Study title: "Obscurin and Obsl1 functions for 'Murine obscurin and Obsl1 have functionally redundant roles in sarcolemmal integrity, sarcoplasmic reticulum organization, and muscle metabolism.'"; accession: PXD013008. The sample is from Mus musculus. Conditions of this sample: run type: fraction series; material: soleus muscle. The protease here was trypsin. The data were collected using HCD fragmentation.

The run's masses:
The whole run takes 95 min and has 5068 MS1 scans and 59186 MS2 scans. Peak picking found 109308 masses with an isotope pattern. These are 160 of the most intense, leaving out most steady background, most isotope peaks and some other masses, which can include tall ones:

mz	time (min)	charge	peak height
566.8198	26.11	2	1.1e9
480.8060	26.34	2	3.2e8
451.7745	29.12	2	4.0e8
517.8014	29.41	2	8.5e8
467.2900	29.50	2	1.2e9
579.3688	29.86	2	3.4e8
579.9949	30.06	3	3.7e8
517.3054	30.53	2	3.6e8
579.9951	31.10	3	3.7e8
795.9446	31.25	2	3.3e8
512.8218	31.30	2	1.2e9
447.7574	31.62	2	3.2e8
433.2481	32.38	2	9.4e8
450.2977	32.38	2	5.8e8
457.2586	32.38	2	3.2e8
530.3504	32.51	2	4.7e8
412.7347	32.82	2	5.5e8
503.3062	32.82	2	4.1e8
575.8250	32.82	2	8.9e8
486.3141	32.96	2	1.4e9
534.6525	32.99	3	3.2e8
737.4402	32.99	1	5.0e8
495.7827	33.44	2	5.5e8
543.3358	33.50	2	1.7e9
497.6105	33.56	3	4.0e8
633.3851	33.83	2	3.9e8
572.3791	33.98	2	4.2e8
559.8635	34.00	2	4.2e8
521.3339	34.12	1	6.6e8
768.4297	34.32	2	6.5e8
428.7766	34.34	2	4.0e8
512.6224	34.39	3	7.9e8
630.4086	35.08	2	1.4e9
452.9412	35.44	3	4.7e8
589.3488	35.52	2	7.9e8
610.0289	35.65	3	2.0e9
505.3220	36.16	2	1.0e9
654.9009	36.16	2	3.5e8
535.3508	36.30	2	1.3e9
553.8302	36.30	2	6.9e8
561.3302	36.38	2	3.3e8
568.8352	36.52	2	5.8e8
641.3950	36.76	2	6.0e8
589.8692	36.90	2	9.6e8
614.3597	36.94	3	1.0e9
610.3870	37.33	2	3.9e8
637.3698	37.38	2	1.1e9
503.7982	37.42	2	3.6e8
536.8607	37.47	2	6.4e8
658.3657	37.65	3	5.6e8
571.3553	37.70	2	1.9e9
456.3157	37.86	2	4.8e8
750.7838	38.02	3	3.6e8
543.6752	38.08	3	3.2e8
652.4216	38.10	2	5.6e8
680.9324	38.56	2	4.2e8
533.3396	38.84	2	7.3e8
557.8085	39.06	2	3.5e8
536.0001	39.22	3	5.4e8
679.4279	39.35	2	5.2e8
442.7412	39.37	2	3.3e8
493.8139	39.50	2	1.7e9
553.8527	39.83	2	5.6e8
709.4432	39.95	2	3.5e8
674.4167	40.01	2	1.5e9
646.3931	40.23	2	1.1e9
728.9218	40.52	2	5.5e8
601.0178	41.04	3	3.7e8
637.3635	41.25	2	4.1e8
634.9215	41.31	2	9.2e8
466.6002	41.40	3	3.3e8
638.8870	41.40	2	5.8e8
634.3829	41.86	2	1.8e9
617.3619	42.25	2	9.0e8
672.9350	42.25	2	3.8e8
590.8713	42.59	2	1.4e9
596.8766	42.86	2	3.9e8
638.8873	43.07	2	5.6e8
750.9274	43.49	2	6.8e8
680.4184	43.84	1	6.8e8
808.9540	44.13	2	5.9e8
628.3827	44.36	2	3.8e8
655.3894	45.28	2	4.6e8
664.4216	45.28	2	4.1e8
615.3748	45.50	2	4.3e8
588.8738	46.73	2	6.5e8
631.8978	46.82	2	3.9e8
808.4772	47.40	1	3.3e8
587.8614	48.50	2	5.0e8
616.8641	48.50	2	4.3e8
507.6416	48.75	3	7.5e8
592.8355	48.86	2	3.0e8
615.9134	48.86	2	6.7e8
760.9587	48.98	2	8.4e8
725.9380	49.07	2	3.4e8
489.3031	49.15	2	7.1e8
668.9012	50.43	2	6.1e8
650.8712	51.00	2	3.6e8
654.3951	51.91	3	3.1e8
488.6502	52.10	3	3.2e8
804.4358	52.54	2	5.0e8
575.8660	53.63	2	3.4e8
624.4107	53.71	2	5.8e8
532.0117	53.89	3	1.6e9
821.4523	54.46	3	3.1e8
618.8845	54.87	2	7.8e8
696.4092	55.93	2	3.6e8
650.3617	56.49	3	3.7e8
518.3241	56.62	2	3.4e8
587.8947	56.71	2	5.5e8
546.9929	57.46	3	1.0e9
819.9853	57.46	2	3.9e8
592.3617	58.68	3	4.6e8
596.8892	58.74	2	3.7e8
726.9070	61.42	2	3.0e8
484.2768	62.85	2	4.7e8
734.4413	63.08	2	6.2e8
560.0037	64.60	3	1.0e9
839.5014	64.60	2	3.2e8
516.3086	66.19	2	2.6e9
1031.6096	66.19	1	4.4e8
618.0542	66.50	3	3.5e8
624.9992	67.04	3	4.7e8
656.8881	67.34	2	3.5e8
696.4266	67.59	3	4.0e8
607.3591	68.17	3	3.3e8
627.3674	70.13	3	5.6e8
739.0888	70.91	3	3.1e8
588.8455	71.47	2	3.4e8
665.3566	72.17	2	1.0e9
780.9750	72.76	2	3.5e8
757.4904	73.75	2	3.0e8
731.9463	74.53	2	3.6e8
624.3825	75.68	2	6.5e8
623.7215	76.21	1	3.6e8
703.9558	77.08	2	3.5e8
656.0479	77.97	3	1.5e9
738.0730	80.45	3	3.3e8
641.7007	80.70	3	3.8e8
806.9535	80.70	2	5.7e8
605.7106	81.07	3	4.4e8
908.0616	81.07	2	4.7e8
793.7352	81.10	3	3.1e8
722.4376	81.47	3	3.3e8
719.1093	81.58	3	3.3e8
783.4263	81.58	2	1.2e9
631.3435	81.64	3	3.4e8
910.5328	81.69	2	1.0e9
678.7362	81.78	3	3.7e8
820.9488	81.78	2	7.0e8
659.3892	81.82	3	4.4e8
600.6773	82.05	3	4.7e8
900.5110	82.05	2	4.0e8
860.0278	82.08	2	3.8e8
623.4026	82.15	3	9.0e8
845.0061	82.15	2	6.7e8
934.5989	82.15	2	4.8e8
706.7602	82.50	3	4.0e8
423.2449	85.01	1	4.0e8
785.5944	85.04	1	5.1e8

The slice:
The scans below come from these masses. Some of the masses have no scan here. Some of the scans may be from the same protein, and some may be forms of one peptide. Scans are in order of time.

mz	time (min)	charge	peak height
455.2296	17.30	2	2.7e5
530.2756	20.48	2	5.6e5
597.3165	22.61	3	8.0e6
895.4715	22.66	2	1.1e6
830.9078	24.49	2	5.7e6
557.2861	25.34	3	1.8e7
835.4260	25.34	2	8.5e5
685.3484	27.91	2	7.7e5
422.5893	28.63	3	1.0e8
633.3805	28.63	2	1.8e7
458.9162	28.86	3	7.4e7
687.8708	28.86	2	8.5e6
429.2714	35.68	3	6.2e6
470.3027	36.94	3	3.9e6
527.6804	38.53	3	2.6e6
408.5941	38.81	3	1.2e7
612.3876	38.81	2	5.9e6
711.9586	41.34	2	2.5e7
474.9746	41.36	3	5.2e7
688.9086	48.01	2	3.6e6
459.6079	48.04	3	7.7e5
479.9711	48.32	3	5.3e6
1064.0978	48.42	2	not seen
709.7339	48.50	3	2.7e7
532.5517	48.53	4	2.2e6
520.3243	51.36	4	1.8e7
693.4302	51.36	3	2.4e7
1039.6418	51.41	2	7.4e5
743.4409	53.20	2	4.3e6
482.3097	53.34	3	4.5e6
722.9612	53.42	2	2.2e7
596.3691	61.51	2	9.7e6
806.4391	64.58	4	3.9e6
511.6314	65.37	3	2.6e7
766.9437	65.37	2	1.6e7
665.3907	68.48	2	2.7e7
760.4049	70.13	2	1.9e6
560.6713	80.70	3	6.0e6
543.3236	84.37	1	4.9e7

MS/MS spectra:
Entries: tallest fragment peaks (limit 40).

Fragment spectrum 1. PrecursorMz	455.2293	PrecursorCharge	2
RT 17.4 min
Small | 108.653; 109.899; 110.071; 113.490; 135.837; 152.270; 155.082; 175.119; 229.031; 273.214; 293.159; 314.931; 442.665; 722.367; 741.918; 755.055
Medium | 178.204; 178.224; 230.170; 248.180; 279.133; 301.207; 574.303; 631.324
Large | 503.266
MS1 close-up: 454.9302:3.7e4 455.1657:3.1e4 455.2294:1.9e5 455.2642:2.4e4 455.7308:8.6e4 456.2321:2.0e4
What each peak is: 279.133 (y2 +PY) | 301.207 (b1 +(tmt)-A) | 503.266 (b3 +SD) | 574.303 (b4 +A) | 631.324 (b5 +G) | 273.214 (a1) | 155.082 (internal GP) | 230.170 (whole tag)
Putative peptide: (tmt)-ASDAGPY (0.90)

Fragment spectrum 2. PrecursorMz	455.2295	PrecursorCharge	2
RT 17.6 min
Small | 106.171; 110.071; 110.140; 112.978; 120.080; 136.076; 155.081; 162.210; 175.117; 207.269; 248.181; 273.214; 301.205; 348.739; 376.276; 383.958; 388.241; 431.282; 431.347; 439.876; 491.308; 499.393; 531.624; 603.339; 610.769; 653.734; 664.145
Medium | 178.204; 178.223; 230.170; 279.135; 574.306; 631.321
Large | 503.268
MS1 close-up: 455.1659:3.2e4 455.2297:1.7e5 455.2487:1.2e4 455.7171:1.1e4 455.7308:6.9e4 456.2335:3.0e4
The same precursor as scan 1 and at about the same time. Recurring here: that scan's b1, b3, b4, b5 and y2.
What each peak is: 279.135 (y2 +PY) | 301.205 (b1 +(tmt)-A) | 388.241 (b2 +S) | 503.268 (b3 +D) | 574.306 (b4 +A) | 631.321 (b5 +G) | 273.214 (a1) | 155.081 (internal GP) | 136.076 (imm(Y)) | 230.170 (whole tag)
Putative peptide: (tmt)-ASDAGPY (0.90)

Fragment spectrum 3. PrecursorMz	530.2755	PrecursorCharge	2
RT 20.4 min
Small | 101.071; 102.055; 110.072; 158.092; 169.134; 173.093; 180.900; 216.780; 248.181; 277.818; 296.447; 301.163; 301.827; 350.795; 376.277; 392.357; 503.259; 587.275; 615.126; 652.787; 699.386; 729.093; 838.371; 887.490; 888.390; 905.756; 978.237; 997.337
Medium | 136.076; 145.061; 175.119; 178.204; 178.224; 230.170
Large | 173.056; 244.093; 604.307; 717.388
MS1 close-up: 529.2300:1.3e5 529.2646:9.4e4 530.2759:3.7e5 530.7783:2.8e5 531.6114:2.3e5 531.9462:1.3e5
What each peak is: none made
Putative peptide: not identified

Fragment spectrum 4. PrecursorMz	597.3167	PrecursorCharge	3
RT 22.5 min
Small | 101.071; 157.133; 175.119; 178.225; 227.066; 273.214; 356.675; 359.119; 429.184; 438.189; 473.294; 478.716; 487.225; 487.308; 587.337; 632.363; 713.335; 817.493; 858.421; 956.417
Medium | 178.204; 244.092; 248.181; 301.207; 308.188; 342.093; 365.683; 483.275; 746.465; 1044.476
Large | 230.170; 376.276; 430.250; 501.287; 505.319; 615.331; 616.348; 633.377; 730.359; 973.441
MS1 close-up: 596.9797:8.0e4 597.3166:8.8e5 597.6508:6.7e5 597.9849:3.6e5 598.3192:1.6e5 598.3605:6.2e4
What each peak is: 376.276 (y1 +K(tmt)) | 505.319 (y2 +E) | 633.377 (y3 +Q) | 746.465 (y4 +I) | 817.493 (y5 +A) | 301.207 (b1 +(tmt)-A) | 430.250 (b2 +E) | 501.287 (b3 +A) | 615.331 (b4 +N) | 730.359 (b5 +D) | 858.421 (b6 +Q) | 973.441 (b7 +D) | 1044.476 (b8 +A) | 487.308 (y2-H2O) | 616.348 (y3-NH3) | 308.188 (y3-H2O^2+) | 483.275 (b3-H2O) | 713.335 (b5-NH3) | 956.417 (b7-NH3) | 273.214 (a1) | 473.294 (a3) | 587.337 (a4) | 244.092 (internal DQ) | 359.119 (internal DQD) | 101.071 (imm(Q)) | 230.170 (whole tag)
Putative peptide: (tmt)-AEANDQDAIQEK(tmt) (0.99)

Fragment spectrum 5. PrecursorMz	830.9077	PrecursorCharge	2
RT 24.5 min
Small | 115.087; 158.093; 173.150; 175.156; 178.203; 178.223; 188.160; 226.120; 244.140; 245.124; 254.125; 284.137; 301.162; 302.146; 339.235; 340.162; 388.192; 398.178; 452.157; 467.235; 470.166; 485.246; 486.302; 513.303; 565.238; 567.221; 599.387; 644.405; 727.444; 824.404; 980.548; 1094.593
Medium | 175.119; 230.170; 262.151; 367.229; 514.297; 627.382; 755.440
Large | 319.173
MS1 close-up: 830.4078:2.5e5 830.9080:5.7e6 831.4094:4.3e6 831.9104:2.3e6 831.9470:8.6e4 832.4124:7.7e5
What each peak is: 175.119 (y1 +R) | 262.151 (y2 +S) | 319.173 (y3 +G) | 470.166 (y4 +C(triox)) | 567.221 (y5 +P) | 367.229 (b1 +(tmt)-H) | 514.297 (b2 +F) | 627.382 (b3 +I) | 755.440 (b4 +Q) | 980.548 (b6 +PQ) | 1094.593 (b7 +N) | 158.093 (y1-NH3) | 244.140 (y2-H2O) | 245.124 (y2-NH3) | 301.162 (y3-H2O) | 302.146 (y3-NH3) | 452.157 (y4-H2O) | 339.235 (a1) | 486.302 (a2) | 599.387 (a3) | 727.444 (a4) | 226.120 (internal QP) | 340.162 (internal PQN) | 230.170 (whole tag)
Putative peptide: (tmt)-HFIQPQNPC(triox)GSR (0.90)

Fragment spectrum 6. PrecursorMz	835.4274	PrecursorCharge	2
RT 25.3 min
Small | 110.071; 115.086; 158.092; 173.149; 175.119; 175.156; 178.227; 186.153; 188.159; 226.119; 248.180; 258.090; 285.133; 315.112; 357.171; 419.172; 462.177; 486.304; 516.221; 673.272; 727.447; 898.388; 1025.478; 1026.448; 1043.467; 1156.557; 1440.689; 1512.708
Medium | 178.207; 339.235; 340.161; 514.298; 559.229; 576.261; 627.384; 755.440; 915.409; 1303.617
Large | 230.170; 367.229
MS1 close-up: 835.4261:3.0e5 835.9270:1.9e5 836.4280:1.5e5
Compared with scan 5, the neutral mass is about 9.04 Da heavier. The peaks in common include scan 5's b1, b2, b3, b4 and y1. Shifted by that mass: that scan's y5 to 576.261.
What each peak is: 175.119 (y1 +R) | 576.261 (y5) | 915.409 (y8 +PQN) | 1043.467 (y9 +Q) | 1156.557 (y10 +I) | 1303.617 (y11 +F) | 367.229 (b1 +(tmt)-H) | 514.298 (b2 +F) | 627.384 (b3 +I) | 755.440 (b4 +Q) | 158.092 (y1-NH3) | 462.177 (y4-NH3) | 559.229 (y5-NH3) | 673.272 (y6-NH3) | 898.388 (y8-NH3) | 1026.448 (y9-NH3) | 339.235 (a1) | 486.304 (a2) | 727.447 (a4) | 226.119 (internal QP) | 258.090 (internal PC(cam)) | 315.112 (internal PC(cam)G) | 340.161 (internal PQN) | 110.071 (imm(H)) | 230.170 (whole tag)
Putative peptide: (tmt)-HFIQPQNPC(cam)GSR (0.99)

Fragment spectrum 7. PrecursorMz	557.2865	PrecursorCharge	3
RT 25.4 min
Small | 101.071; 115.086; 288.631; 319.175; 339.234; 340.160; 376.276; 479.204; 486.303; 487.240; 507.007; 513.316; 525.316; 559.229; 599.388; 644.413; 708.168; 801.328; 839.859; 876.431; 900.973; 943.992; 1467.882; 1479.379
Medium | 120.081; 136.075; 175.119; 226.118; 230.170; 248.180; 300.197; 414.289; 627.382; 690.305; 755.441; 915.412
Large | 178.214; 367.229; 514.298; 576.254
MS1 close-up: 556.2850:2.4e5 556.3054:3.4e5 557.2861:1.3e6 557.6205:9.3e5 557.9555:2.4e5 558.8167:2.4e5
The same neutral mass as scan 6, in a different charge state and at about the same time. Shared peaks include scan 6's b1, b2, b3, b4, y1, y5 and y8.
What each peak is: 175.119 (y1 +R) | 319.175 (y3 +GS) | 479.204 (y4 +C(cam)) | 576.254 (y5 +P) | 288.631 (y5^2+) | 690.305 (y6 +N) | 915.412 (y8 +PQ) | 367.229 (b1 +(tmt)-H) | 514.298 (b2 +F) | 627.382 (b3 +I) | 755.441 (b4 +Q) | 559.229 (y5-NH3) | 801.328 (y7-NH3) | 339.234 (a1) | 486.303 (a2) | 599.388 (a3) | 226.118 (internal QP) | 340.160 (internal PQN) | 101.071 (imm(Q)) | 120.081 (imm(F)) | 230.170 (whole tag)
Putative peptide: (tmt)-HFIQPQNPC(cam)GSR (0.99)

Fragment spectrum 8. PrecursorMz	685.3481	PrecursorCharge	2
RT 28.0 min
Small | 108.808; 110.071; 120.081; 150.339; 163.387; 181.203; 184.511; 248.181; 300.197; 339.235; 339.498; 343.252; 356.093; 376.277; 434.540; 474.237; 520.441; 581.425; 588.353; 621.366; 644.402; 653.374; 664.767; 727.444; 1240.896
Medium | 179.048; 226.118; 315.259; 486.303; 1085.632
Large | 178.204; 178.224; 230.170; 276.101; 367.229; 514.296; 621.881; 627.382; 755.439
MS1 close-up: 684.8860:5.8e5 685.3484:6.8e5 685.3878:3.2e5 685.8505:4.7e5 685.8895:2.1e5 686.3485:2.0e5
Against scan 7, this peptide measures about 300.16 Da lighter. The peaks in common include scan 7's b1, b2, b3 and b4. Shifted by that mass: scan 7's y4 to 179.048 (y1 here), y5 to 276.101 (y2 here).
What each peak is: 179.048 (y1 +C(cam)) | 276.101 (y2 +P) | 367.229 (b1 +(tmt)-H) | 514.296 (b2 +F) | 627.382 (b3 +I) | 755.439 (b4 +Q) | 339.235 (a1) | 486.303 (a2) | 727.444 (a4) | 226.118 (internal QP) | 110.071 (imm(H)) | 120.081 (imm(F)) | 230.170 (whole tag)
Putative peptide: (tmt)-HFIQPQNPC(cam) (0.99)

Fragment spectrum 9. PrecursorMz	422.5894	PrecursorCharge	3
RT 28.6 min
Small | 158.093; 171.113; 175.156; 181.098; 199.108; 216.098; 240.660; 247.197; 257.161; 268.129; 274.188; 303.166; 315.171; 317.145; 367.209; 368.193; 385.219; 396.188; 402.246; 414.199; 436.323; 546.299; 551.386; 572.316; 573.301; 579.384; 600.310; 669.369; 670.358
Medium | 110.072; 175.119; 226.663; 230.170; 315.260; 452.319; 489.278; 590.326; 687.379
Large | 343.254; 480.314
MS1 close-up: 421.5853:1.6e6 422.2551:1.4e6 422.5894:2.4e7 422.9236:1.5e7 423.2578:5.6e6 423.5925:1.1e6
What each peak is: 175.119 (y1 +R) | 274.188 (y2 +V) | 402.246 (y3 +Q) | 489.278 (y4 +S) | 590.326 (y5 +T) | 687.379 (y6 +P) | 343.254 (b1 +(tmt)-L) | 480.314 (b2 +H) | 240.660 (b2^2+) | 579.384 (b3 +V) | 158.093 (y1-NH3) | 257.161 (y2-NH3) | 385.219 (y3-NH3) | 572.316 (y5-H2O) | 573.301 (y5-NH3) | 669.369 (y6-H2O) | 670.358 (y6-NH3) | 315.260 (a1) | 452.319 (a2) | 551.386 (a3) | 171.113 (internal PT-CO) | 181.098 (internal PT-H2O) | 199.108 (internal PT) | 216.098 (internal SQ) | 317.145 (internal TSQ) | 414.199 (internal PTSQ) | 110.072 (imm(H)) | 230.170 (whole tag)
Putative peptide: (tmt)-LHVPTSQVR (0.99)

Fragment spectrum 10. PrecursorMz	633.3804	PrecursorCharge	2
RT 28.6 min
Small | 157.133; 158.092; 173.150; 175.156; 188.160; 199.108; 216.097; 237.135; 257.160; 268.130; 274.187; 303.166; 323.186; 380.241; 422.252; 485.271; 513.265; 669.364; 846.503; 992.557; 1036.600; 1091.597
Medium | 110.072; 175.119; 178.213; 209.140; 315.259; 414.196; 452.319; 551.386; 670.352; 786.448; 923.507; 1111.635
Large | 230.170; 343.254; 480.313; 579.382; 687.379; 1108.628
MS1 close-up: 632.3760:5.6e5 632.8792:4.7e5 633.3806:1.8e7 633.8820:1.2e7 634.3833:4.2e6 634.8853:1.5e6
The same neutral mass as scan 9, at another charge and at about the same time. The peaks in common include that scan's b1, b2, b3, y1, y2 and y6.
What each peak is: 175.119 (y1 +R) | 274.187 (y2 +V) | 687.379 (y6) | 786.448 (y7 +V) | 923.507 (y8 +H) | 343.254 (b1 +(tmt)-L) | 480.313 (b2 +H) | 579.382 (b3 +V) | 158.092 (y1-NH3) | 257.160 (y2-NH3) | 669.364 (y6-H2O) | 670.352 (y6-NH3) | 380.241 (b5-H2O^2+) | 846.503 (b6-H2O) | 315.259 (a1) | 452.319 (a2) | 551.386 (a3) | 199.108 (internal PT) | 209.140 (internal HV-CO) | 216.097 (internal SQ) | 237.135 (internal HV) | 414.196 (internal PTSQ) | 513.265 (internal PTSQV) | 110.072 (imm(H)) | 230.170 (whole tag)
Putative peptide: (tmt)-LHVPTSQVR (0.99)

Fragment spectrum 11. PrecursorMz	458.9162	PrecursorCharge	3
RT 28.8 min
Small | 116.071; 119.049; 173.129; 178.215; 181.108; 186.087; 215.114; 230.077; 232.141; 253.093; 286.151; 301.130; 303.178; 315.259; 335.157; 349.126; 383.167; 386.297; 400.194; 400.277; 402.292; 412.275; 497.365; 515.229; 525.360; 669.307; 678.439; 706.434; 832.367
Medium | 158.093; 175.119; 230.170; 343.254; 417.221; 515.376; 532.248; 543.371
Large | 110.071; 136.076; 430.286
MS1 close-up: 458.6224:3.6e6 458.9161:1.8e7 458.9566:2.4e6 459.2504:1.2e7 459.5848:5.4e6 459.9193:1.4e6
What each peak is: 175.119 (y1 +R) | 232.141 (y2 +G) | 303.178 (y3 +A) | 417.221 (y4 +N) | 532.248 (y5 +D) | 669.307 (y6 +H) | 335.157 (y6^2+) | 832.367 (y7 +Y) | 343.254 (b1 +(tmt)-I) | 430.286 (b2 +S) | 543.371 (b3 +L) | 706.434 (b4 +Y) | 158.093 (y1-NH3) | 215.114 (y2-NH3) | 286.151 (y3-NH3) | 400.194 (y4-NH3) | 412.275 (b2-H2O) | 525.360 (b3-H2O) | 315.259 (a1) | 402.292 (a2) | 515.376 (a3) | 678.439 (a4) | 186.087 (internal NA) | 230.077 (internal DN) | 253.093 (internal HD) | 301.130 (internal YH) | 110.071 (imm(H)) | 136.076 (imm(Y)) | 230.170 (whole tag)
Putative peptide: (tmt)-ISLYHDNAGR (0.99)

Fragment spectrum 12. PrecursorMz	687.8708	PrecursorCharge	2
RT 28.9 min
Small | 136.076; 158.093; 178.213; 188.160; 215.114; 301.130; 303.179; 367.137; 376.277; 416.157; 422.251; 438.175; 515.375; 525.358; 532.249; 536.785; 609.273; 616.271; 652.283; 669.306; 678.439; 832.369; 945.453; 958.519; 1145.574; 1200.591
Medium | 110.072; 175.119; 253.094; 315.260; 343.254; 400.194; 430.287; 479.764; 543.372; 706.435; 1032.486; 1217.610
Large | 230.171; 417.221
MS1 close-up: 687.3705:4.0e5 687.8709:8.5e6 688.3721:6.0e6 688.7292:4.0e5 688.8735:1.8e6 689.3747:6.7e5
Same neutral mass as scan 11, at another charge and at about the same time. Shared peaks include scan 11's b3, b4, y1, y3, y4, y5, y6 and y7.
What each peak is: 175.119 (y1 +R) | 303.179 (y3 +AG) | 417.221 (y4 +N) | 532.249 (y5 +D) | 669.306 (y6 +H) | 832.369 (y7 +Y) | 945.453 (y8 +L) | 1032.486 (y9 +S) | 343.254 (b1 +(tmt)-I) | 430.287 (b2 +S) | 543.372 (b3 +L) | 706.435 (b4 +Y) | 422.251 (b5^2+ +H) | 958.519 (b6 +D) | 479.764 (b6^2+) | 536.785 (b7^2+ +N) | 158.093 (y1-NH3) | 215.114 (y2-NH3) | 400.194 (y4-NH3) | 652.283 (y6-NH3) | 525.358 (b3-H2O) | 315.260 (a1) | 515.375 (a3) | 678.439 (a4) | 253.094 (internal HD) | 301.130 (internal YH) | 367.137 (internal HDN) | 416.157 (internal YHD) | 438.175 (internal HDNA) | 110.072 (imm(H)) | 136.076 (imm(Y)) | 230.171 (whole tag)
Putative peptide: (tmt)-ISLYHDNAGR (0.99)

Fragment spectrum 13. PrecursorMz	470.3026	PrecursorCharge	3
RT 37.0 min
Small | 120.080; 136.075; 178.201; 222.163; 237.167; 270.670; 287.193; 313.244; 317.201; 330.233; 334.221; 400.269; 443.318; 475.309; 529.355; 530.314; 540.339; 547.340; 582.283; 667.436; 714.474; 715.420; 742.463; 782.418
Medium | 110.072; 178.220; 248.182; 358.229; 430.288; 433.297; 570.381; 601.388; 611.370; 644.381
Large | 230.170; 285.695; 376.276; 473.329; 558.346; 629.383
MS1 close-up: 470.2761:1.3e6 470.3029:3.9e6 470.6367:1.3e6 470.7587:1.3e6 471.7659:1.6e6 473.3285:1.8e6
What each peak is: 376.276 (y1 +K(tmt)) | 473.329 (y2 +P) | 237.167 (y2^2+) | 570.381 (y3 +P) | 285.695 (y3^2+) | 667.436 (y4 +P) | 334.221 (y4^2+) | 358.229 (b1 +(tmt)-Q) | 558.346 (b3 +IS) | 629.383 (b4 +A) | 742.463 (b5 +I) | 540.339 (b3-H2O) | 611.370 (b4-H2O) | 330.233 (a1) | 443.318 (a2) | 601.388 (a4) | 714.474 (a5) | 230.170 (whole tag)
Putative peptide: (tmt)-QISAIPPPK(tmt) (0.99)

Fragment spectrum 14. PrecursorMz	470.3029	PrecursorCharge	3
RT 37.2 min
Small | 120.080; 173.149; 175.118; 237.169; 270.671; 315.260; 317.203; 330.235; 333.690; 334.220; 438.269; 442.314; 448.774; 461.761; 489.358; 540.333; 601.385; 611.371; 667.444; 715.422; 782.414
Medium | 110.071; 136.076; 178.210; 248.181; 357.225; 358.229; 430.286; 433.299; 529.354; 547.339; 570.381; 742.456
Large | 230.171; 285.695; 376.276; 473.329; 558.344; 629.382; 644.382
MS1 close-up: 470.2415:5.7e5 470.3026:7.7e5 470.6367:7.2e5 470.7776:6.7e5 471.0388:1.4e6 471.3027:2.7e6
Same precursor as scan 13 and at about the same time. Shared peaks include that scan's b3, b4, y1, y2, y2^2+, y3, y3^2+ and y4^2+.
What each peak is: 376.276 (y1 +K(tmt)) | 473.329 (y2 +P) | 237.169 (y2^2+) | 570.381 (y3 +P) | 285.695 (y3^2+) | 334.220 (y4^2+ +P) | 358.229 (b1 +(tmt)-Q) | 558.344 (b3 +IS) | 629.382 (b4 +A) | 540.333 (b3-H2O) | 611.371 (b4-H2O) | 330.235 (a1) | 601.385 (a4) | 230.171 (whole tag)
Putative peptide: (tmt)-QISAIPPPK(tmt) (0.99)

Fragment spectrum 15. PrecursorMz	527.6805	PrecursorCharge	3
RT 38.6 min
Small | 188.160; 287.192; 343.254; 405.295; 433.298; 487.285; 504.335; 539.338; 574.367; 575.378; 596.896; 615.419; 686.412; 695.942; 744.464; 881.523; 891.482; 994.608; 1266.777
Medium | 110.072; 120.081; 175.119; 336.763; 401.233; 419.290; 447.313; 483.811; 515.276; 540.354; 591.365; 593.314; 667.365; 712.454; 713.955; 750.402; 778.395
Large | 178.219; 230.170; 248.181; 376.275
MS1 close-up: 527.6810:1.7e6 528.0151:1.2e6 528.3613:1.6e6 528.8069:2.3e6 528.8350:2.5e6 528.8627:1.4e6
What each peak is: 175.119 (y1 +R) | 615.419 (y5) | 744.464 (y6 +E) | 881.523 (y7 +H) | 994.608 (y8 +L) | 419.290 (b3^2+ +(tmt)-K(tmt)LH) | 483.811 (b4^2+ +E) | 540.354 (b5^2+ +L) | 596.896 (b6^2+ +I) | 110.072 (imm(H)) | 230.170 (whole tag)
Putative peptide: (tmt)-K(tmt)LHELIITR (0.99)

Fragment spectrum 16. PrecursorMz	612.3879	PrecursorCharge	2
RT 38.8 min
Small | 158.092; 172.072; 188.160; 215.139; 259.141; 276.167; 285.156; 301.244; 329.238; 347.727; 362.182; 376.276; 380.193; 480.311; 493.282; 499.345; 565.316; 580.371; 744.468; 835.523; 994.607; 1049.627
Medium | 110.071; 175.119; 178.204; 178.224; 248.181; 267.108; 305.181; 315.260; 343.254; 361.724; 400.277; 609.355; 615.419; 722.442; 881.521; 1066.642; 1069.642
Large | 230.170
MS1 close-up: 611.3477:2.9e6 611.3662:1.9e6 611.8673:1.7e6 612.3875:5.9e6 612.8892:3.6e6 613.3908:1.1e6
Against scan 15, the neutral mass is about 357.26 Da lighter. The peaks in common include that scan's y1, y5, y6 and y7. Moved by the same mass, divided by the ion's charge: that scan's b5^2+ to 361.724 (b4^2+ here).
What each peak is: 175.119 (y1 +R) | 276.167 (y2 +T) | 615.419 (y5 +LII) | 744.468 (y6 +E) | 881.521 (y7 +H) | 343.254 (b1 +(tmt)-L) | 480.311 (b2 +H) | 609.355 (b3 +E) | 722.442 (b4 +L) | 361.724 (b4^2+) | 835.523 (b5 +I) | 158.092 (y1-NH3) | 259.141 (y2-NH3) | 315.260 (a1) | 215.139 (internal IT) | 267.108 (internal HE) | 362.182 (internal HEL-H2O) | 380.193 (internal HEL) | 110.071 (imm(H)) | 230.170 (whole tag)
Putative peptide: (tmt)-LHELIITR (0.99)

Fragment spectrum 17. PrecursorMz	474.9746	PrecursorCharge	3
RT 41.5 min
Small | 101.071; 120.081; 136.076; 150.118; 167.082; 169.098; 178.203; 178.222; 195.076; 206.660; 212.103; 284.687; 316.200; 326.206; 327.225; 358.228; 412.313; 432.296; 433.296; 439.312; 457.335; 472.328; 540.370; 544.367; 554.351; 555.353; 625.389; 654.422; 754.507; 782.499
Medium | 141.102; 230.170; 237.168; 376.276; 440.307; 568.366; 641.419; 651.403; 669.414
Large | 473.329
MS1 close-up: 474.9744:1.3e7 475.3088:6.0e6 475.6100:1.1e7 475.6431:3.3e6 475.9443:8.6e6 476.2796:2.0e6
What each peak is: 376.276 (y1 +K(tmt)) | 473.329 (y2 +P) | 237.168 (y2^2+) | 544.367 (y3 +A) | 641.419 (y4 +P) | 754.507 (y5 +L) | 327.225 (b1 +(tmt)-P) | 440.307 (b2 +I) | 568.366 (b3 +Q) | 669.414 (b4 +T) | 782.499 (b5 +L) | 651.403 (b4-H2O) | 412.313 (a2) | 540.370 (a3) | 141.102 (internal PA-CO) | 169.098 (internal PA) | 101.071 (imm(Q)) | 230.170 (whole tag)
Putative peptide: (tmt)-PIQTLPAPK(tmt) (0.99)

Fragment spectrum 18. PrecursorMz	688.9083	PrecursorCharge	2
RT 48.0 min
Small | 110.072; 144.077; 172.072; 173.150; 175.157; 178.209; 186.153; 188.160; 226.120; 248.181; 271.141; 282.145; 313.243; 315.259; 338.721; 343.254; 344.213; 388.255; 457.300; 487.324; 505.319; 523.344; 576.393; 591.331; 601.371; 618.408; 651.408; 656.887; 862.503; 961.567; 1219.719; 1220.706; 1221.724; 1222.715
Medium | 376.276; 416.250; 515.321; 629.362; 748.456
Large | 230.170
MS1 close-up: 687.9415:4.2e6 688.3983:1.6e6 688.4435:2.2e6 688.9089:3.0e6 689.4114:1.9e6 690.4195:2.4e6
What each peak is: 376.276 (y1 +K(tmt)) | 523.344 (y2 +F) | 651.408 (y3 +Q) | 748.456 (y4 +P) | 862.503 (y5 +N) | 961.567 (y6 +V) | 416.250 (b1 +(tmt)-W) | 515.321 (b2 +V) | 629.362 (b3 +N) | 388.255 (a1) | 487.324 (a2) | 601.371 (a3) | 226.120 (internal PQ) | 230.170 (whole tag)
Putative peptide: (tmt)-WVNPQFK(tmt) (0.99)

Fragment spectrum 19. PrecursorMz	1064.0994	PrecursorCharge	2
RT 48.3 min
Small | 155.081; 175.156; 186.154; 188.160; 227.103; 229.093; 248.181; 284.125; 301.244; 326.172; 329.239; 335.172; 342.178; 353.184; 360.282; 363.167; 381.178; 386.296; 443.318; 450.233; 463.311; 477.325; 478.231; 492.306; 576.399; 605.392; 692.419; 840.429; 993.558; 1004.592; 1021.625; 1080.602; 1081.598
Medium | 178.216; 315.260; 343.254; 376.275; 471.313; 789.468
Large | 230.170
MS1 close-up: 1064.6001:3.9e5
What each peak is: 376.275 (y1 +K(tmt)) | 477.325 (y2 +T) | 692.419 (y4 +SQ) | 789.468 (y5 +P) | 993.558 (y7 +GF) | 1080.602 (y8 +S) | 343.254 (b1 +(tmt)-L) | 471.313 (b2 +Q) | 315.260 (a1) | 443.318 (a2) | 155.081 (internal PG) | 227.103 (internal PE) | 284.125 (internal GPE) | 326.172 (internal PEV) | 381.178 (internal PGPE) | 478.231 (internal PPGPE) | 230.170 (whole tag)
Putative peptide: (tmt)-LQPPGPEVSGFPSQTK(tmt) (0.99)

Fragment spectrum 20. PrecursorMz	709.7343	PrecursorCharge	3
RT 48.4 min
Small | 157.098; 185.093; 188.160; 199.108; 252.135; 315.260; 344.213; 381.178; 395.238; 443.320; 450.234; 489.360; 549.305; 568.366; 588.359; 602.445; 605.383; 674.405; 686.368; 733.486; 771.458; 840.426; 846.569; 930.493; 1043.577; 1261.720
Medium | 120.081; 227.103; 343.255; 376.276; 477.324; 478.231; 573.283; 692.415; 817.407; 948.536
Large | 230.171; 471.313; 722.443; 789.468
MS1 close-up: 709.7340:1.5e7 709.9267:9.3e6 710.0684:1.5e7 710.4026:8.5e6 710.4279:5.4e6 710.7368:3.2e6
The same neutral mass as scan 19, at another charge and at about the same time. Recurring here: scan 19's b1, b2, y1, y2, y4 and y5.
What each peak is: 376.276 (y1 +K(tmt)) | 477.324 (y2 +T) | 605.383 (y3 +Q) | 692.415 (y4 +S) | 789.468 (y5 +P) | 395.238 (y5^2+) | 343.255 (b1 +(tmt)-L) | 471.313 (b2 +Q) | 568.366 (b3 +P) | 722.443 (b5 +PG) | 948.536 (b7 +PE) | 588.359 (y3-NH3) | 674.405 (y4-H2O) | 771.458 (y5-H2O) | 315.260 (a1) | 443.320 (a2) | 157.098 (internal PS-CO) | 185.093 (internal PS) | 199.108 (internal PE-CO) | 227.103 (internal PE) | 252.135 (internal PPG) | 381.178 (internal PGPE) | 478.231 (internal PPGPE) | 120.081 (imm(F)) | 230.171 (whole tag)
Putative peptide: (tmt)-LQPPGPEVSGFPSQTK(tmt) (0.99)

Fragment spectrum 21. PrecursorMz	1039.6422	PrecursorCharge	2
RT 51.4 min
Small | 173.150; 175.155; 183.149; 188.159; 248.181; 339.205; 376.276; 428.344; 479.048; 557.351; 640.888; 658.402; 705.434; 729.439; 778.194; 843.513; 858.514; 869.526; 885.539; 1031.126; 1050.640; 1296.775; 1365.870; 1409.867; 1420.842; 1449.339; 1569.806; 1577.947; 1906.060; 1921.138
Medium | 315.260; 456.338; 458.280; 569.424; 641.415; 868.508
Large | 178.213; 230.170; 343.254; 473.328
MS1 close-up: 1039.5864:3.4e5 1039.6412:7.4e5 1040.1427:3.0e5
Compared with scan 17, the neutral mass is about 655.37 Da heavier. The peaks in common include that scan's y1, y2 and y4.
What each peak is: 376.276 (y1 +K(tmt)) | 473.328 (y2 +P) | 641.415 (y4 +PA) | 868.508 (y14^2+) | 343.254 (b1 +(tmt)-L) | 458.280 (b2 +D) | 557.351 (b3 +V) | 658.402 (b4 +T) | 729.439 (b5 +A) | 885.539 (b6 +R) | 1420.842 (b11-NH3) | 315.260 (a1) | 1031.126 (prec-NH3^2+) | 339.205 (internal PIQ) | 230.170 (whole tag)
Putative peptide: (tmt)-LDVTARPIQTLPAPK(tmt) (0.99)

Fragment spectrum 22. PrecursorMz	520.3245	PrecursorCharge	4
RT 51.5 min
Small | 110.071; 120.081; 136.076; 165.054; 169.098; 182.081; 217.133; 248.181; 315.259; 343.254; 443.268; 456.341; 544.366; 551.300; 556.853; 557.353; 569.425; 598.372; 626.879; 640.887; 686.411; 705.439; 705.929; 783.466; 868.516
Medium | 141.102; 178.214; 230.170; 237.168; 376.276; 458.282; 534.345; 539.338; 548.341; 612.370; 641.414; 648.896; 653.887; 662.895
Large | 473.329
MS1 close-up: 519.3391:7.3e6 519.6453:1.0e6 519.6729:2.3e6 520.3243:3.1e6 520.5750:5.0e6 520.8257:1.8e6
The same neutral mass as scan 21, at another charge and at about the same time. The peaks in common include that scan's b1, b2, b3, y1, y2, y4 and y14^2+.
What each peak is: 376.276 (y1 +K(tmt)) | 473.329 (y2 +P) | 237.168 (y2^2+) | 544.366 (y3 +A) | 641.414 (y4 +P) | 868.516 (y14^2+) | 343.254 (b1 +(tmt)-L) | 458.282 (b2 +D) | 557.353 (b3 +V) | 443.268 (b6^2+ +TAR) | 548.341 (b8^2+ +PI) | 612.370 (b9^2+ +Q) | 662.895 (b10^2+ +T) | 539.338 (b3-H2O) | 653.887 (b10-H2O^2+) | 315.259 (a1) | 141.102 (internal PA-CO) | 169.098 (internal PA) | 230.170 (whole tag)
Putative peptide: (tmt)-LDVTARPIQTLPAPK(tmt) (0.99)

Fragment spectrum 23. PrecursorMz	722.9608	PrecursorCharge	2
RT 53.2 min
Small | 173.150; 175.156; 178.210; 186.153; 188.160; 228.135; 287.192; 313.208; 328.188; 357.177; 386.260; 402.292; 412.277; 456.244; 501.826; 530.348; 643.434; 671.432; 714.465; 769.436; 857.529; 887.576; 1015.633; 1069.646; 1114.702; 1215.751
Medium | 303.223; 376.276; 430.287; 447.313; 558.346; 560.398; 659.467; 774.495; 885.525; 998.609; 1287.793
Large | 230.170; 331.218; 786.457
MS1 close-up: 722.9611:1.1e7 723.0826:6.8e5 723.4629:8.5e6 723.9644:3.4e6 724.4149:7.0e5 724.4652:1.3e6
What each peak is: 376.276 (y1 +K(tmt)) | 447.313 (y2 +A) | 560.398 (y3 +L) | 659.467 (y4 +V) | 774.495 (y5 +D) | 887.576 (y6 +L) | 1015.633 (y7 +Q) | 1114.702 (y8 +V) | 331.218 (b1 +(tmt)-T) | 430.287 (b2 +V) | 558.346 (b3 +Q) | 671.432 (b4 +L) | 786.457 (b5 +D) | 885.525 (b6 +V) | 998.609 (b7 +L) | 1069.646 (b8 +A) | 412.277 (b2-H2O) | 769.436 (b5-NH3) | 303.223 (a1) | 402.292 (a2) | 530.348 (a3) | 643.434 (a4) | 857.529 (a6) | 228.135 (internal VQ) | 328.188 (internal LDV) | 357.177 (internal QLD) | 456.244 (internal VQLD) | 230.170 (whole tag)
Putative peptide: (tmt)-TVQLDVLAK(tmt) (0.99)

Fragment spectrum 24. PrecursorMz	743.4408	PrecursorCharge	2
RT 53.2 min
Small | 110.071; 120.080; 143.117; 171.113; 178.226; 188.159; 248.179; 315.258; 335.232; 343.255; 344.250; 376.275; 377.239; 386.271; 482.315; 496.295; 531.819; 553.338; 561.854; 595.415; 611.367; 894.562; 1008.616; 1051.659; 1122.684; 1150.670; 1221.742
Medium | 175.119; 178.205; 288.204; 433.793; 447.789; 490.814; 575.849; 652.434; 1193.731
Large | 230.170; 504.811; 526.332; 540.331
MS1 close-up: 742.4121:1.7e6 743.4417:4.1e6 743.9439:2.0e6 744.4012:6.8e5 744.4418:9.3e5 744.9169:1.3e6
What each peak is: 386.271 (b1 +(tmt)-R) | 447.789 (b6^2+) | 1008.616 (b7 +N) | 504.811 (b7^2+) | 540.331 (b8^2+ +A) | 575.849 (b9^2+ +A) | 611.367 (b10^2+ +A) | 595.415 (b3-NH3) | 652.434 (b4-NH3) | 496.295 (b7-NH3^2+) | 531.819 (b8-NH3^2+) | 143.117 (internal LG-CO) | 171.113 (internal LG) | 120.080 (imm(F)) | 230.170 (whole tag)
Putative peptide: (tmt)-RLLGPQNAAAVF (0.99)

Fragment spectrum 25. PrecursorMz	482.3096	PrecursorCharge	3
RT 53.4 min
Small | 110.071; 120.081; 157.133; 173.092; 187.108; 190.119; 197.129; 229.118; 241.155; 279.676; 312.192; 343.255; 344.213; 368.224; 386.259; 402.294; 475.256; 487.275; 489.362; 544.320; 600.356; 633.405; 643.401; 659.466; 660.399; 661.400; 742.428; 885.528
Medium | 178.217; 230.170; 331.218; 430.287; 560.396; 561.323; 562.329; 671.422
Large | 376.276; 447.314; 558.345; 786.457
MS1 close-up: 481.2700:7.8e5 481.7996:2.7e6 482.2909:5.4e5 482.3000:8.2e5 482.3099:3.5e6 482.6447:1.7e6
Same neutral mass as scan 23, in a different charge state and at about the same time. Shared peaks include scan 23's b2, b3, b5, b6, y1, y2, y3 and y4.
What each peak is: 376.276 (y1 +K(tmt)) | 447.314 (y2 +A) | 560.396 (y3 +L) | 659.466 (y4 +V) | 331.218 (b1 +(tmt)-T) | 430.287 (b2 +V) | 558.345 (b3 +Q) | 786.457 (b5 +LD) | 885.528 (b6 +V) | 402.294 (a2) | 229.118 (internal LD) | 230.170 (whole tag)
Putative peptide: (tmt)-TVQLDVLAK(tmt) (0.99)

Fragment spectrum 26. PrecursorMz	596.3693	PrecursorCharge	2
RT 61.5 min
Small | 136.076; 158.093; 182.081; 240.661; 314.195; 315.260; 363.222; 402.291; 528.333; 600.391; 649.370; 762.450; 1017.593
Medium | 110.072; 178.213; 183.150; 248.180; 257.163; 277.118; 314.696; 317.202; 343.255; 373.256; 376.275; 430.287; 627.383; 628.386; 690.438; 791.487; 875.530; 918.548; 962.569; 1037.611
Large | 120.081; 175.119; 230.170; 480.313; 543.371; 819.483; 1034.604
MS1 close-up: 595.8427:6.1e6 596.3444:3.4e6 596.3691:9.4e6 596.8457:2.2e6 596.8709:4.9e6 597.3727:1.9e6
What each peak is: 175.119 (y1 +R) | 373.256 (y3 +VV) | 649.370 (y5 +FE) | 762.450 (y6 +I) | 875.530 (y7 +L) | 317.202 (b1 +(tmt)-S) | 430.287 (b2 +L) | 543.371 (b3 +I) | 690.438 (b4 +F) | 819.483 (b5 +E) | 918.548 (b6 +V) | 158.093 (y1-NH3) | 257.163 (y2-NH3) | 402.291 (a2) | 791.487 (a5) | 277.118 (internal FE) | 120.081 (imm(F)) | 230.170 (whole tag)
Putative peptide: (tmt)-SLIFEVVR (0.99)

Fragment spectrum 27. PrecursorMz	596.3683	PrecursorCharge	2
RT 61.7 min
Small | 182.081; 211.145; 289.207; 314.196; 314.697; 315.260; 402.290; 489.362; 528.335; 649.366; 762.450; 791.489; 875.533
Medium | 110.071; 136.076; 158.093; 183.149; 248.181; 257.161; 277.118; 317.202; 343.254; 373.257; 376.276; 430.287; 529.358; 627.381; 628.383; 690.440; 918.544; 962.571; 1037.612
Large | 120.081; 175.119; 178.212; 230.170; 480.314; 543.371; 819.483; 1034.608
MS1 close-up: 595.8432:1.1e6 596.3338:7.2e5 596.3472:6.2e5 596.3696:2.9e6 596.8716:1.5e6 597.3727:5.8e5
The same precursor as scan 26 and at about the same time. The peaks in common include scan 26's b4, b5, b6, y1, y3, y5, y6 and y7.
What each peak is: 175.119 (y1 +R) | 373.257 (y3 +VV) | 649.366 (y5 +FE) | 762.450 (y6 +I) | 875.533 (y7 +L) | 317.202 (b1 +(tmt)-S) | 430.287 (b2 +L) | 543.371 (b3 +I) | 690.440 (b4 +F) | 819.483 (b5 +E) | 918.544 (b6 +V) | 158.093 (y1-NH3) | 257.161 (y2-NH3) | 289.207 (a1) | 402.290 (a2) | 791.489 (a5) | 277.118 (internal FE) | 120.081 (imm(F)) | 230.170 (whole tag)
Putative peptide: (tmt)-SLIFEVVR (0.99)

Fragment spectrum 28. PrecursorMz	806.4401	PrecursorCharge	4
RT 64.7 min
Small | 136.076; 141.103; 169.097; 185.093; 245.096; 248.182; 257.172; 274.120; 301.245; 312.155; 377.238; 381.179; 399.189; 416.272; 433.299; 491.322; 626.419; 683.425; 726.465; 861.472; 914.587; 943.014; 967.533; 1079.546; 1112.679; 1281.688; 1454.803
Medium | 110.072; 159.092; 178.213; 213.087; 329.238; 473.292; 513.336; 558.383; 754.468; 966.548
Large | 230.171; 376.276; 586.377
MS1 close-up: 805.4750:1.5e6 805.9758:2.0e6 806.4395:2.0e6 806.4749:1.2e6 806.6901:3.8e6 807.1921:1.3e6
What each peak is: 376.276 (y1 +K(tmt)) | 513.336 (y2 +H) | 257.172 (y2^2+) | 626.419 (y3 +L) | 1281.688 (y9) | 861.472 (y13^2+) | 943.014 (y14^2+ +Y) | 329.238 (b1 +(tmt)-V) | 416.272 (b2 +S) | 473.292 (b3 +G) | 586.377 (b4 +L) | 683.425 (b5 +P) | 754.468 (b6 +A) | 966.548 (b8 +PD) | 301.245 (a1) | 558.383 (a4) | 141.103 (internal PA-CO) | 169.097 (internal PA) | 185.093 (internal PD-CO) | 213.087 (internal PD) | 274.120 (internal SW) | 312.155 (internal PDV) | 381.179 (internal PAPD) | 399.189 (internal PDVS) | 110.072 (imm(H)) | 136.076 (imm(Y)) | 159.092 (imm(W)) | 230.171 (whole tag)
Putative peptide: (tmt)-VSGLPAPDVSWYLNGRPVQSDELHK(tmt) (0.99)

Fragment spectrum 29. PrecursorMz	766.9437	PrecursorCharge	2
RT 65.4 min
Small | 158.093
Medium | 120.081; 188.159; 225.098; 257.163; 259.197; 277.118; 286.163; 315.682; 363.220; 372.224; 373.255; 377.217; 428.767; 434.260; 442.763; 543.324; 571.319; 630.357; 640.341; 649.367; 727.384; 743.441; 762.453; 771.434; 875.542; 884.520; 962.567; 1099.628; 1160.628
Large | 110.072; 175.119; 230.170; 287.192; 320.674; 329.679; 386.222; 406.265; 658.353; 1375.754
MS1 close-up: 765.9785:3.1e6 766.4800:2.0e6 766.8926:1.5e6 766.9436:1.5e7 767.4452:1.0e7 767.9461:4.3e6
Against scan 26, this peptide measures about 341.15 Da heavier. The peaks in common include scan 26's y1, y3, y5, y6 and y7. Moved by the same mass: scan 26's b1 to 658.353 (b4 here), b2 to 771.434 (b5 here), b3 to 884.520 (b6 here), b5 to 1160.628 (b8 here).
What each peak is: 175.119 (y1 +R) | 373.255 (y3 +VV) | 649.367 (y5 +FE) | 762.453 (y6 +I) | 875.542 (y7 +L) | 962.567 (y8 +S) | 1099.628 (y9 +H) | 287.192 (b1 +(tmt)-G) | 434.260 (b2 +F) | 571.319 (b3 +H) | 658.353 (b4 +S) | 771.434 (b5 +L) | 386.222 (b5^2+) | 884.520 (b6 +I) | 442.763 (b6^2+) | 1160.628 (b8 +FE) | 630.357 (b9^2+ +V) | 158.093 (y1-NH3) | 257.163 (y2-NH3) | 640.341 (b4-H2O) | 377.217 (b5-H2O^2+) | 259.197 (a1) | 406.265 (a2) | 543.324 (a3) | 743.441 (a5) | 225.098 (internal HS) | 277.118 (internal FE) | 110.072 (imm(H)) | 120.081 (imm(F)) | 230.170 (whole tag)
Putative peptide: (tmt)-GFHSLIFEVVR (0.99)

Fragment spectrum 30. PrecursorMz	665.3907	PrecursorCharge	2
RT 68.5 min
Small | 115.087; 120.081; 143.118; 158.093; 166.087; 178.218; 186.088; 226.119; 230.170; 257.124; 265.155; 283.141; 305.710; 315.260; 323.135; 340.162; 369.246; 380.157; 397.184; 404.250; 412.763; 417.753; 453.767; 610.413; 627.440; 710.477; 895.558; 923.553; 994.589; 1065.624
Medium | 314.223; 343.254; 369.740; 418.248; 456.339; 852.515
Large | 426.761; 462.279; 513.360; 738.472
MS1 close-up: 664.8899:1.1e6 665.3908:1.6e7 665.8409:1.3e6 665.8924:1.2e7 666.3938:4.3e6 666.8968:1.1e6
What each peak is: 166.087 (y1 +F) | 265.155 (y2 +V) | 343.254 (b1 +(tmt)-L) | 456.339 (b2 +L) | 513.360 (b3 +G) | 610.413 (b4 +P) | 738.472 (b5 +Q) | 852.515 (b6 +N) | 923.553 (b7 +A) | 994.589 (b8 +A) | 1065.624 (b9 +A) | 315.260 (a1) | 710.477 (a5) | 895.558 (a7) | 158.093 (internal NA-CO) | 186.088 (internal NA) | 226.119 (internal PQ) | 257.124 (internal NAA) | 283.141 (internal GPQ) | 340.162 (internal PQN) | 397.184 (internal GPQN) | 120.081 (imm(F)) | 230.170 (whole tag)
Putative peptide: (tmt)-LLGPQNAAAVF (0.99)

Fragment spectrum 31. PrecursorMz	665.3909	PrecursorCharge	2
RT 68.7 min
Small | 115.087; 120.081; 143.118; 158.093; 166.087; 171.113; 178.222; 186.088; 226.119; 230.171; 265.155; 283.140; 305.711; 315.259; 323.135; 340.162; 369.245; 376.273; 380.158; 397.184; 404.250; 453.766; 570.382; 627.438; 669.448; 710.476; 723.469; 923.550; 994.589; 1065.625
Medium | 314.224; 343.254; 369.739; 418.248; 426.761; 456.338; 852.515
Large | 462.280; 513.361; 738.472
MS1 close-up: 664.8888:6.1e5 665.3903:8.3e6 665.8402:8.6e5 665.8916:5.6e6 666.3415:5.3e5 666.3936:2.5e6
The same precursor as scan 30 and at about the same time. Recurring here: that scan's b3, b5, b6, b7, b8, b9, y1 and y2.
What each peak is: 166.087 (y1 +F) | 265.155 (y2 +V) | 343.254 (b1 +(tmt)-L) | 456.338 (b2 +L) | 513.361 (b3 +G) | 738.472 (b5 +PQ) | 852.515 (b6 +N) | 923.550 (b7 +A) | 994.589 (b8 +A) | 1065.625 (b9 +A) | 315.259 (a1) | 710.476 (a5) | 143.118 (internal LG-CO) | 158.093 (internal NA-CO) | 171.113 (internal LG) | 186.088 (internal NA) | 226.119 (internal PQ) | 283.140 (internal GPQ) | 340.162 (internal PQN) | 397.184 (internal GPQN) | 120.081 (imm(F)) | 230.171 (whole tag)
Putative peptide: (tmt)-LLGPQNAAAVF (0.99)

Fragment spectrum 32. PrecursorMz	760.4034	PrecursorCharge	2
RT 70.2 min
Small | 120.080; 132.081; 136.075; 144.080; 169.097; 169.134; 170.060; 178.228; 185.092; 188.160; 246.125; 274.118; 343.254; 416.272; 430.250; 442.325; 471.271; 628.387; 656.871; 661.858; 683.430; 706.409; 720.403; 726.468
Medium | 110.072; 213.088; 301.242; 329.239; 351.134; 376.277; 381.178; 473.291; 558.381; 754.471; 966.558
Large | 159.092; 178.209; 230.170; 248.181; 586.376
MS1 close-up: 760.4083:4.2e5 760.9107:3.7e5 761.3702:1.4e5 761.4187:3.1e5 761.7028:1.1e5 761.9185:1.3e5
Compared with scan 28, the neutral mass is about 1702.94 Da lighter. The peaks in common include scan 28's b1, b2, b3, b4, b5, b6 and b8.
What each peak is: 329.239 (b1 +(tmt)-V) | 416.272 (b2 +S) | 473.291 (b3 +G) | 586.376 (b4 +L) | 683.430 (b5 +P) | 754.471 (b6 +A) | 966.558 (b8 +PD) | 301.242 (a1) | 558.381 (a4) | 726.468 (a6) | 381.178 (internal PAPD) | 136.075 (imm(Y)) | 159.092 (imm(W)) | 230.170 (whole tag)
Putative peptide: (tmt)-VSGLPAPDVSWY (0.99)

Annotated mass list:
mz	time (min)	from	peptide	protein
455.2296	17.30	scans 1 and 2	(tmt)-ASDAGPY	Myot
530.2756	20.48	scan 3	unknown	-
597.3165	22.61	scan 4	(tmt)-AEANDQDAIQEK(tmt)	Myot
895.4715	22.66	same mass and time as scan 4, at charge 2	(tmt)-AEANDQDAIQEK(tmt)	Myot
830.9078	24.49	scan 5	(tmt)-HFIQPQNPC(triox)GSR	Myot
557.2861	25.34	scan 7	(tmt)-HFIQPQNPC(cam)GSR	Myot
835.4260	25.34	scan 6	(tmt)-HFIQPQNPC(cam)GSR	Myot
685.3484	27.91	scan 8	(tmt)-HFIQPQNPC(cam)	Myot
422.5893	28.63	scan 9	(tmt)-LHVPTSQVR	Myot
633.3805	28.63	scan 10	(tmt)-LHVPTSQVR	Myot
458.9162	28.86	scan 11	(tmt)-ISLYHDNAGR	Myot
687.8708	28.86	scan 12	(tmt)-ISLYHDNAGR	Myot
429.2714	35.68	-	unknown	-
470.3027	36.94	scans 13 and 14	(tmt)-QISAIPPPK(tmt)	Myot
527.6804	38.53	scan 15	(tmt)-K(tmt)LHELIITR	Capn1
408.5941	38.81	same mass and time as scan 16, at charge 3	(tmt)-LHELIITR	Capn1
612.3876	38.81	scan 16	(tmt)-LHELIITR	Capn1
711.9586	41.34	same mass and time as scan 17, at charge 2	(tmt)-PIQTLPAPK(tmt)	Myot
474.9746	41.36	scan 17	(tmt)-PIQTLPAPK(tmt)	Myot
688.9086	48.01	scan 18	(tmt)-WVNPQFK(tmt)	Capn1
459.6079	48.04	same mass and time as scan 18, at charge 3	(tmt)-WVNPQFK(tmt)	Capn1
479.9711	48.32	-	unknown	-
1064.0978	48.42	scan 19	(tmt)-LQPPGPEVSGFPSQTK(tmt)	Myot
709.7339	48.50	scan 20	(tmt)-LQPPGPEVSGFPSQTK(tmt)	Myot
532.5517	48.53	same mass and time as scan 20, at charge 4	(tmt)-LQPPGPEVSGFPSQTK(tmt)	Myot
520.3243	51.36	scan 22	(tmt)-LDVTARPIQTLPAPK(tmt)	Myot
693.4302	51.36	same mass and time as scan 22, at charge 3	(tmt)-LDVTARPIQTLPAPK(tmt)	Myot
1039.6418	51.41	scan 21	(tmt)-LDVTARPIQTLPAPK(tmt)	Myot
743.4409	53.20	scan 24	(tmt)-RLLGPQNAAAVF	Myot
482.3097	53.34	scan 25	(tmt)-TVQLDVLAK(tmt)	Myot
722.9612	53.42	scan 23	(tmt)-TVQLDVLAK(tmt)	Myot
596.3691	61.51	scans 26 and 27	(tmt)-SLIFEVVR	Myot
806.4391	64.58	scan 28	(tmt)-VSGLPAPDVSWYLNGRPVQSDELHK(tmt)	Myot
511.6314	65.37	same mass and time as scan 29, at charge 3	(tmt)-GFHSLIFEVVR	Myot
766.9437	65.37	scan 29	(tmt)-GFHSLIFEVVR	Myot
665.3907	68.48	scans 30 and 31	(tmt)-LLGPQNAAAVF	Myot
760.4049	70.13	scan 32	(tmt)-VSGLPAPDVSWY	Myot
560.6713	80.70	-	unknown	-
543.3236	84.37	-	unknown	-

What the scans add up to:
- Scans 1, 2, 4, 5, 6, 7, 8, 9, 10, 11, 12, 13, 14, 17, 19, 20, 21, 22, 23, 24, 25, 26, 27, 28, 29, 30, 31 and 32: 17 peptides of Myotilin (Myot, Q9JIF9). These scans cover residues 9-36, 187-198, 218-226, 233-244, 271-295, 302-319, 333-341, 369-377, 394-403 and 436-450 of its 496 residues.
- Scans 15, 16 and 18: 3 peptides of Calpain-1 catalytic subunit (Capn1, O35350). These scans cover residues 392-398 and 653-661 of its 713 residues.